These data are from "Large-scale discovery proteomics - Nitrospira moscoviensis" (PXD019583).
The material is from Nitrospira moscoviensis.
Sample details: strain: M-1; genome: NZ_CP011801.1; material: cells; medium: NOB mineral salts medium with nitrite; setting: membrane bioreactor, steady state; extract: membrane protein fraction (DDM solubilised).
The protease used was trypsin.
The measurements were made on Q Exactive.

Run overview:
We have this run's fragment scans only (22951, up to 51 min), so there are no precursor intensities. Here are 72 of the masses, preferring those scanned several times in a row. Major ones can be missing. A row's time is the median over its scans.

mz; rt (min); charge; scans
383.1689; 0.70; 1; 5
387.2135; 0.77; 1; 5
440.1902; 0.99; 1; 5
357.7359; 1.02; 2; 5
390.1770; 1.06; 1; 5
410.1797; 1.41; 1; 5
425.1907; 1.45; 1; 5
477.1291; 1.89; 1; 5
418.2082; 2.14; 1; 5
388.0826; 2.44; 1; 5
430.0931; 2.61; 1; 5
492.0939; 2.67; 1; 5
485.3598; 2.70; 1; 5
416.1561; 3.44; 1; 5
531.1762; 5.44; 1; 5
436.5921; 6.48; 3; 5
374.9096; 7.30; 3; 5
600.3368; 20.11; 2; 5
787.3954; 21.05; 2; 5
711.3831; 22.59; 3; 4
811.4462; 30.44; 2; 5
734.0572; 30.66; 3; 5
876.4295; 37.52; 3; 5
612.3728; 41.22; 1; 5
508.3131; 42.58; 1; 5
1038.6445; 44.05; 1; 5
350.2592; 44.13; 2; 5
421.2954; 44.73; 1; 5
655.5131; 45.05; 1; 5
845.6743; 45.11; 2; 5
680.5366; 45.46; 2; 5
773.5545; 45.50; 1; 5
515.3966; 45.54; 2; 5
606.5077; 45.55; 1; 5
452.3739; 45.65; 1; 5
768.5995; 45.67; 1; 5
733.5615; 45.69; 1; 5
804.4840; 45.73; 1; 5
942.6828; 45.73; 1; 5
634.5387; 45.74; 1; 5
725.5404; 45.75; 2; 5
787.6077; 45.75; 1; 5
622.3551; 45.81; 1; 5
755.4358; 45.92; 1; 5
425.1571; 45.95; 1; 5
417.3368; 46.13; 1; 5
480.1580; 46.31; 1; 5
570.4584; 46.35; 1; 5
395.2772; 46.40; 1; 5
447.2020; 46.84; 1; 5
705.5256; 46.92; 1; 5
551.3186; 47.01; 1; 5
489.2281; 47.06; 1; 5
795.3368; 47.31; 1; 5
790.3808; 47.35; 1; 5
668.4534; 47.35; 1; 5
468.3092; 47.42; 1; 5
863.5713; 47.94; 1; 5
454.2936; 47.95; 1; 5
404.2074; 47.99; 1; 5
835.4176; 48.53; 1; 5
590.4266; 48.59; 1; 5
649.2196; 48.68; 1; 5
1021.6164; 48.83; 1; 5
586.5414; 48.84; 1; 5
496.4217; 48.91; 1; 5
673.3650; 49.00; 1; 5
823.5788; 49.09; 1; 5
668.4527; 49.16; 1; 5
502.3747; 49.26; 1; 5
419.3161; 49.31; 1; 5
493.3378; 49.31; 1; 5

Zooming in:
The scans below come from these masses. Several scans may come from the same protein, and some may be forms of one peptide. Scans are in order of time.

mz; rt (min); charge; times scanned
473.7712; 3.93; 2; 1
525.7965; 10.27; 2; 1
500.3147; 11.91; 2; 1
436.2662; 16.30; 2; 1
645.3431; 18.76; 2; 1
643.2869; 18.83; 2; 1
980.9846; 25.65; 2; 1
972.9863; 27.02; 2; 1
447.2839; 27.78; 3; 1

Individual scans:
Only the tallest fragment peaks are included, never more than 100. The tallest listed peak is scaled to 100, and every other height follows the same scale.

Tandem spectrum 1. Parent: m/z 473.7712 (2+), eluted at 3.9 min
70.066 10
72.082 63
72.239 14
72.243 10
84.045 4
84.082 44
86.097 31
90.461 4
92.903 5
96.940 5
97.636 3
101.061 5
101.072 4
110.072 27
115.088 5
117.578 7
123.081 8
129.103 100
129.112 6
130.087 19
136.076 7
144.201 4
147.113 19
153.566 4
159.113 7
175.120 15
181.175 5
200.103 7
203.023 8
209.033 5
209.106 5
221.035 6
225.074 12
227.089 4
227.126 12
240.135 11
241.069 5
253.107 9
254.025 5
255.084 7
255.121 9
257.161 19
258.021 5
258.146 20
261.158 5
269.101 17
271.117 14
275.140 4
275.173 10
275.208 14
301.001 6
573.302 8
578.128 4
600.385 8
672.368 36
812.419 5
Putative peptide: none found

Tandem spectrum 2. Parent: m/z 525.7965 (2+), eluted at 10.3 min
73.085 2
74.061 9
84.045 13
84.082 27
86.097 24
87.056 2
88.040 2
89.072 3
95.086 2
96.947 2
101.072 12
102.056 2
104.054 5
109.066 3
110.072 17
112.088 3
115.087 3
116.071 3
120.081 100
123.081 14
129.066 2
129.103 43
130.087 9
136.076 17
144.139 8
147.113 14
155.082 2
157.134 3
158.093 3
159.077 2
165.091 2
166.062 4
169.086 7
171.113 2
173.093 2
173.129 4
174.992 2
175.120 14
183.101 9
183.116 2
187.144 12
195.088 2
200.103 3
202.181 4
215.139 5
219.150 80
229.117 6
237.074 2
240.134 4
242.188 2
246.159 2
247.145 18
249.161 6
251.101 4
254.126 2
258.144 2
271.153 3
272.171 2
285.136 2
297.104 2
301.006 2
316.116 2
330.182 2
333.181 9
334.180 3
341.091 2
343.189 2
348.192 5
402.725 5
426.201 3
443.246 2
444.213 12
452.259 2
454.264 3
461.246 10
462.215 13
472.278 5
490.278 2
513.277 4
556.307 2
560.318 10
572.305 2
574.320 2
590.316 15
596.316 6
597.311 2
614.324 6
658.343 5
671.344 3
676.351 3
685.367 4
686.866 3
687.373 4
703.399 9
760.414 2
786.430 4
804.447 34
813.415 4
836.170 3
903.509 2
Putative peptide: FVTLKEGEK
Probability: 0.99
Other candidates: none
Annotation: 120.081 -> imm F | 219.150 -> a2 | 129.103 -> y1-H2O | 804.447 -> y7 | 84.082 -> imm K-NH3 | 86.097 -> imm L/I | 247.145 -> b2 | 590.316 -> y5 | 147.113 -> y1 | 84.045 -> imm E-H2O | 462.215 -> y4 | 187.144 -> int. TL-CO | 444.213 -> y4-H2O | 703.399 -> y6 | 130.087 -> y1-NH3 | 333.181 -> y3 | 74.061 -> imm T | 472.278 -> int. TLKE | 348.192 -> b3 | 215.139 -> int. TL | 402.725 -> y7^2 | 786.430 -> y7-H2O | 102.056 -> imm E | 330.182 -> b3-H2O | 258.144 -> y2-H2O | 242.188 -> int. LK | 572.305 -> y5-H2O | 903.509 -> y8 | 316.116 -> int. EGE | 452.259 -> y8^2

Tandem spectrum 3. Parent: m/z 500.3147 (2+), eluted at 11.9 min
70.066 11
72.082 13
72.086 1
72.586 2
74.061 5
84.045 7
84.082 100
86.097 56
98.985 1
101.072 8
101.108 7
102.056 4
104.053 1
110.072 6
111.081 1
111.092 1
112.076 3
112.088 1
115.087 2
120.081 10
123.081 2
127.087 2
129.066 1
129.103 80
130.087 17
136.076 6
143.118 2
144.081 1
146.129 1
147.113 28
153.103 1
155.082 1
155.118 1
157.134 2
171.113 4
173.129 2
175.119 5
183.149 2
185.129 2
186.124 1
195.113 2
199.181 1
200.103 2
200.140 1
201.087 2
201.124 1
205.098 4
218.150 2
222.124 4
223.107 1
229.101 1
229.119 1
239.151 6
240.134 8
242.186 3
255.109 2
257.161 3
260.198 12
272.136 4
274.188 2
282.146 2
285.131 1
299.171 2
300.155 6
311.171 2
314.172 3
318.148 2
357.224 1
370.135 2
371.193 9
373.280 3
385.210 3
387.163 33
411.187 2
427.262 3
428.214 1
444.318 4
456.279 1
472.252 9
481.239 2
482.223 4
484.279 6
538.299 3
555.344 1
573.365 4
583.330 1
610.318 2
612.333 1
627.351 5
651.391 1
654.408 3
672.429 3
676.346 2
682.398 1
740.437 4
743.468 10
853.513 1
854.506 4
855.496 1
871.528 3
Putative peptide: KQAVEALLK
Probability: 0.99
Other candidates: none
Annotation: 84.082 -> imm K-NH3 | 129.103 -> y1-H2O | 86.097 -> imm L/I | 147.113 -> y1 | 130.087 -> y1-NH3 | 72.082 -> imm V | 260.198 -> y2 | 743.468 -> y7 | 371.193 -> int. AVEA | 240.134 -> b2-NH3 | 101.072 -> imm Q | 84.045 -> imm E-H2O | 101.108 -> a1 | 300.155 -> int. AVE | 239.151 -> b2-H2O | 627.351 -> b6 | 573.365 -> y5 | 740.437 -> b7 | 102.056 -> imm E | 854.506 -> y8-NH3 | 444.318 -> y4 | 871.528 -> y8 | 538.299 -> b5-H2O | 314.172 -> b6^2 | 373.280 -> y3 | 427.262 -> b4 | 257.161 -> b2 | 672.429 -> y6 | 242.186 -> y2-H2O | 654.408 -> y6-H2O | 299.171 -> int. QAV | 282.146 -> int. AVE-H2O | 610.318 -> b6-NH3 | 311.171 -> b3-NH3 | 428.214 -> int. QAVE | 853.513 -> b8 | 555.344 -> y5-H2O

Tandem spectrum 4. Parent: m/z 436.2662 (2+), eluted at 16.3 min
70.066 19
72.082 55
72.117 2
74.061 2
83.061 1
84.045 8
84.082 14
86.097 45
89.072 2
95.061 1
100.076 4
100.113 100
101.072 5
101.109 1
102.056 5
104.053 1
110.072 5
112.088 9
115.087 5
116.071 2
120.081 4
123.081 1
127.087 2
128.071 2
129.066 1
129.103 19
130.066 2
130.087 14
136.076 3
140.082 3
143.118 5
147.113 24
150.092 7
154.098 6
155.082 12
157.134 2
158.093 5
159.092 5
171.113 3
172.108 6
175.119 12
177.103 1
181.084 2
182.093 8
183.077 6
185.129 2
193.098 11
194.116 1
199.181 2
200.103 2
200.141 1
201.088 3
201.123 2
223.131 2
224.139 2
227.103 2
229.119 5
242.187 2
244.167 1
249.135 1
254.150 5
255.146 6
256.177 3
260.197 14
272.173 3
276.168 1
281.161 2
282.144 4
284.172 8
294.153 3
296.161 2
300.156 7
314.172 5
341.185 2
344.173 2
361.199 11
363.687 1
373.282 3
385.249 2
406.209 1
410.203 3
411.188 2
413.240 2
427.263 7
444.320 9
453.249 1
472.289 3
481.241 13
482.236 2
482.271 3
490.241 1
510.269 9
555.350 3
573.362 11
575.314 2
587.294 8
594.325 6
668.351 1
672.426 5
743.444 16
Relative to scan 3, the neutral mass is about 128.10 Da lighter. Recurring here: that scan's y1, y2, y3, y4, y5 and y6.
Putative peptide: QAVEALLK
Probability: 0.99
Other candidates: none
Annotation: 72.082 -> imm V | 86.097 -> imm L/I | 147.113 -> y1 | 129.103 -> y1-H2O | 130.087 -> y1-NH3 | 260.197 -> y2 | 84.082 -> imm K-NH3 | 481.241 -> b5-H2O | 573.362 -> y5 | 444.320 -> y4 | 84.045 -> imm E-H2O | 182.093 -> b2-H2O | 300.156 -> int. AVE | 427.263 -> precursor-H2O^2 | 594.325 -> b6-H2O | 172.108 -> a2 | 183.077 -> b2-NH3 | 314.172 -> int. EAL | 101.072 -> a1 | 102.056 -> imm E | 672.426 -> y6 | 282.144 -> b3-NH3 | 555.350 -> y5-H2O | 410.203 -> b4-H2O | 373.282 -> y3 | 242.187 -> y2-H2O | 200.103 -> b2 | 411.188 -> b4-NH3 | 281.161 -> b3-H2O | 413.240 -> int. VEAL | 296.161 -> int. EAL-H2O | 101.109 -> imm K

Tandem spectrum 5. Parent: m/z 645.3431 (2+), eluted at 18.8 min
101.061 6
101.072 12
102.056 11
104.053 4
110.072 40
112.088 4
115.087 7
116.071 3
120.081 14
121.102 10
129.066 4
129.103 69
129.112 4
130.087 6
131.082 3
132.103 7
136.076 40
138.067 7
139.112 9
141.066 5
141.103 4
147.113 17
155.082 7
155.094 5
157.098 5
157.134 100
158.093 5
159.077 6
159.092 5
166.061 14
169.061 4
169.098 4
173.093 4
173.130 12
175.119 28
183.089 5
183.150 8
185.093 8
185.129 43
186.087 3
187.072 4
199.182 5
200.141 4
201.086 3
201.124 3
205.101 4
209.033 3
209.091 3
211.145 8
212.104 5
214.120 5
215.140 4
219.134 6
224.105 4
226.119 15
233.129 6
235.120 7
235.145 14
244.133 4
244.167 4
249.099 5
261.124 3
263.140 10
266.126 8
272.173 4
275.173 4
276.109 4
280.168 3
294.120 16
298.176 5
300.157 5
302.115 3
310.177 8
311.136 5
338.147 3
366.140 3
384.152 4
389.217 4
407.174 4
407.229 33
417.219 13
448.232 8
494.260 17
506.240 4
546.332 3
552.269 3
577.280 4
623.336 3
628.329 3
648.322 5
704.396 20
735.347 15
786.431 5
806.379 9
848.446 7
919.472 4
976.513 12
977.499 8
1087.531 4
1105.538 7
Putative peptide: AIEGAGSPLSPYK
Probability: 0.99
Other candidates: none
Annotation: 157.134 -> a2 | 129.103 -> y1-H2O | 185.129 -> b2 | 136.076 -> imm Y | 407.229 -> y3 | 704.396 -> y6 | 147.113 -> y1 | 494.260 -> y4 | 976.513 -> y10 | 102.056 -> imm E | 310.177 -> y2 | 1105.538 -> y11 | 848.446 -> y8 | 130.087 -> y1-NH3 | 300.157 -> int. IEG | 298.176 -> int. SPL | 1087.531 -> y11-H2O | 389.217 -> y3-H2O | 919.472 -> y9 | 186.087 -> int. GAG

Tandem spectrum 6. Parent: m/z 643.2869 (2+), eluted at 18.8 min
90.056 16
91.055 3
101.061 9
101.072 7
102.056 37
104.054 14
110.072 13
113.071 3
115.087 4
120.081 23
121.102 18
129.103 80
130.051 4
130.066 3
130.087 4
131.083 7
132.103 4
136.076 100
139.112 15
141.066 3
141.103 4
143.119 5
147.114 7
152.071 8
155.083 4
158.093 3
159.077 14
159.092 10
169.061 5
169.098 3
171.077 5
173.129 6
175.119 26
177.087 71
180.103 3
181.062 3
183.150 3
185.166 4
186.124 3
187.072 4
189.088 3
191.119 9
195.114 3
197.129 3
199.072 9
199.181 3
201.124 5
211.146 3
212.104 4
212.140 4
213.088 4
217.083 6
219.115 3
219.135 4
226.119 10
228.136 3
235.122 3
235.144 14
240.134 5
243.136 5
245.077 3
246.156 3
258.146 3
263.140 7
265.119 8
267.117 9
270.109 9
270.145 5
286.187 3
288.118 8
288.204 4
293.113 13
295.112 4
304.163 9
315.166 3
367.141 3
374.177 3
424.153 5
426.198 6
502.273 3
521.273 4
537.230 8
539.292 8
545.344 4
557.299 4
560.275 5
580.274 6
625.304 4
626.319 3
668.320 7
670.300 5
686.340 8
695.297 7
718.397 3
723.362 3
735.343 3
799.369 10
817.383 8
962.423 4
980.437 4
Putative peptide: EGEKLEMYESA
Probability: 0.99
Other candidates: none
Annotation: 136.076 -> imm Y | 177.087 -> y2 | 102.056 -> a1 | 90.056 -> y1 | 159.077 -> a2 | 104.054 -> imm M | 799.369 -> b7-H2O | 817.383 -> b7 | 288.118 -> a3 | 686.340 -> b6 | 539.292 -> b5-H2O | 668.320 -> b6-H2O | 426.198 -> b4-H2O | 270.145 -> b5-H2O^2 | 169.061 -> b2-H2O | 424.153 -> int. EMY | 187.072 -> b2 | 557.299 -> b5 | 962.423 -> b8-H2O | 980.437 -> b8 | 374.177 -> int. LEM | 315.166 -> int. GEK | 502.273 -> int. KLEM

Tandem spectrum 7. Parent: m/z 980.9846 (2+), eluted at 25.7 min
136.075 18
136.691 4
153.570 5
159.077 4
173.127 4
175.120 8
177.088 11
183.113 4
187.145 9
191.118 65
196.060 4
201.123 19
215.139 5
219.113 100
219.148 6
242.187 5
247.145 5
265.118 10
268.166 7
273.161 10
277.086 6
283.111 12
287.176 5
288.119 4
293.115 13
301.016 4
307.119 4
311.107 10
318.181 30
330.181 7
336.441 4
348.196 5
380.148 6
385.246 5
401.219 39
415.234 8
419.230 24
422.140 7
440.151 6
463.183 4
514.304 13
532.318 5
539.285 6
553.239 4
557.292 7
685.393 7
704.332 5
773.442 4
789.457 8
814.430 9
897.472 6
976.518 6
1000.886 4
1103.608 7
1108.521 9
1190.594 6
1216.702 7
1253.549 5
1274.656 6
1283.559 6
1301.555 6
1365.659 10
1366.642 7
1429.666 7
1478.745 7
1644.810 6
Putative peptide: AFVTLKEGEKLEM[Oxidation]YESA
Probability: 0.99
Other candidates: none
Annotation: 219.113 -> b2 | 191.118 -> a2 | 401.219 -> b4-H2O | 318.181 -> b3 | 419.230 -> b4 | 201.123 -> int. VT | 136.075 -> imm Y | 293.115 -> int. YE | 514.304 -> b5-H2O | 283.111 -> int. M[Oxidation]Y-CO | 177.088 -> y2 | 1365.659 -> y12-CH4SO | 265.118 -> int. YE-CO | 311.107 -> int. M[Oxidation]Y | 1108.521 -> y10-CH4SO | 187.145 -> int. TL-CO | 789.457 -> b7 | 415.234 -> b8-NH3^2 | 422.140 -> int. EM[Oxidation]Y-H2O | 330.181 -> int. FVT-H2O | 1429.666 -> y12 | 1478.745 -> y13-CH4SO | 1103.608 -> b10 | 1216.702 -> b11 | 1301.555 -> y11 | 440.151 -> int. EM[Oxidation]Y | 277.086 -> int. EM[Oxidation] | 219.148 -> int. FV-CO | 380.148 -> int. YES | 1283.559 -> y11-H2O | 247.145 -> int. FV | 242.187 -> int. LK | 348.196 -> int. FVT | 215.139 -> int. TL | 532.318 -> b5 | 173.127 -> int. VT-CO | 159.077 -> y2-H2O | 288.119 -> y3-H2O | 183.113 -> int. VT-H2O

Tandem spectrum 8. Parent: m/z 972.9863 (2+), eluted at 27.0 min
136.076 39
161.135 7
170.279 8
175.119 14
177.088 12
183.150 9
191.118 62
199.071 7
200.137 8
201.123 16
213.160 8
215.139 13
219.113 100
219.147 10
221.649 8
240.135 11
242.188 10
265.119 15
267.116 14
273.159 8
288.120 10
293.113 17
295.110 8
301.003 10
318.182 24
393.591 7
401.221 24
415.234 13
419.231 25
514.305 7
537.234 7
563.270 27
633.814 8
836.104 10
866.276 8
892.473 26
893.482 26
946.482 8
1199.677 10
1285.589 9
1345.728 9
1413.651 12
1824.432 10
Relative to scan 7, the neutral mass is about 16.00 Da lighter. Shared peaks include scan 7's b2, b3, b4 and y2. Moved by the same mass: that scan's y12 to 1413.651.
Putative peptide: AFVTLKEGEKLEMYESA
Probability: 0.90
Other candidates: none
Annotation: 219.113 -> b2 | 191.118 -> a2 | 136.076 -> imm Y | 419.231 -> b4 | 401.221 -> b4-H2O | 318.182 -> b3 | 293.113 -> int. YE | 201.123 -> int. VT | 265.119 -> int. YE-CO | 267.116 -> int. MY-CO | 215.139 -> int. TL | 415.234 -> b8-NH3^2 | 177.088 -> y2 | 1413.651 -> y12 | 242.188 -> int. LK | 1199.677 -> b11-NH3 | 288.120 -> y3-H2O | 1345.728 -> b12 | 295.110 -> int. MY | 514.305 -> b5-H2O

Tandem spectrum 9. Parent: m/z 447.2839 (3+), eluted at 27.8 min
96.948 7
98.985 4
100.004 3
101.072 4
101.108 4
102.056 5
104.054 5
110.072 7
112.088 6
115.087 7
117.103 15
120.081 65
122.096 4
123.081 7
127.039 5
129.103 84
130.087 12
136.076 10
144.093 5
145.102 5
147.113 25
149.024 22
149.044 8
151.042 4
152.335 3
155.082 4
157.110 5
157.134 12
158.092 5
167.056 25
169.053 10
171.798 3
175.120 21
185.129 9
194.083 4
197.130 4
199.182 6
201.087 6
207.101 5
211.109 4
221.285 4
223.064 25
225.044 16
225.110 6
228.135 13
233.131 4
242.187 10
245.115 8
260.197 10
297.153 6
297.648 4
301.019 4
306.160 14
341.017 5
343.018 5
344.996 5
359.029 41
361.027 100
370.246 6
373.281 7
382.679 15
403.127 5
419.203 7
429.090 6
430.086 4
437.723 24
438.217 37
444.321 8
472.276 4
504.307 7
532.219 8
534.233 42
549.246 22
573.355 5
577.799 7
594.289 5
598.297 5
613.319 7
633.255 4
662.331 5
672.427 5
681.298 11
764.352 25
Relative to scan 3, this peptide measures about 340.22 Da heavier. The peaks in common include scan 3's y1, y2, y3, y4, y5 and y6.
Putative peptide: VQIKQAVEALLK
Probability: 0.90
Other candidates: none
Annotation: 129.103 -> y1-H2O | 147.113 -> y1 | 228.135 -> b2 | 130.087 -> y1-NH3 | 260.197 -> y2 | 242.187 -> y2-H2O | 444.321 -> y4 | 373.281 -> y3 | 102.056 -> imm E | 672.427 -> y6 | 573.355 -> y5 | 101.108 -> imm K | 101.072 -> imm Q | 211.109 -> b2-NH3
Further peaks fit a co-eluting peptide: RFDDFLNEMR/3 at m/z 448.21, with 175.120 -> y1 | 306.160 -> y2 | 419.203 -> b3 | 534.233 -> b4 | 549.246 -> y4 | 662.331 -> y5 | 681.298 -> b5

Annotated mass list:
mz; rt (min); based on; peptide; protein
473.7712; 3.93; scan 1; unlabelled; -
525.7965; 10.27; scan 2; FVTLKEGEK; rplW
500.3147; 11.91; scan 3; KQAVEALLK; rplW
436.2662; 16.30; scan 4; QAVEALLK; rplW
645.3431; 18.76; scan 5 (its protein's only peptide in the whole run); AIEGAGSPLSPYK; merP (rests on one peptide)
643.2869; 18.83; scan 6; EGEKLEMYESA; rplW
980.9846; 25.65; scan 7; AFVTLKEGEKLEM[Oxidation]YESA; rplW
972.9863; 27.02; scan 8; AFVTLKEGEKLEMYESA; rplW
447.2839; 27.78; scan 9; VQIKQAVEALLK; rplW

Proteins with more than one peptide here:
- Scans 2, 3, 4, 6, 7, 8 and 9: 6 peptides of Large ribosomal subunit protein uL23 (rplW, A0A0K2G9I7). These scans cover residues 39-50 and 81-97 of its 97 residues.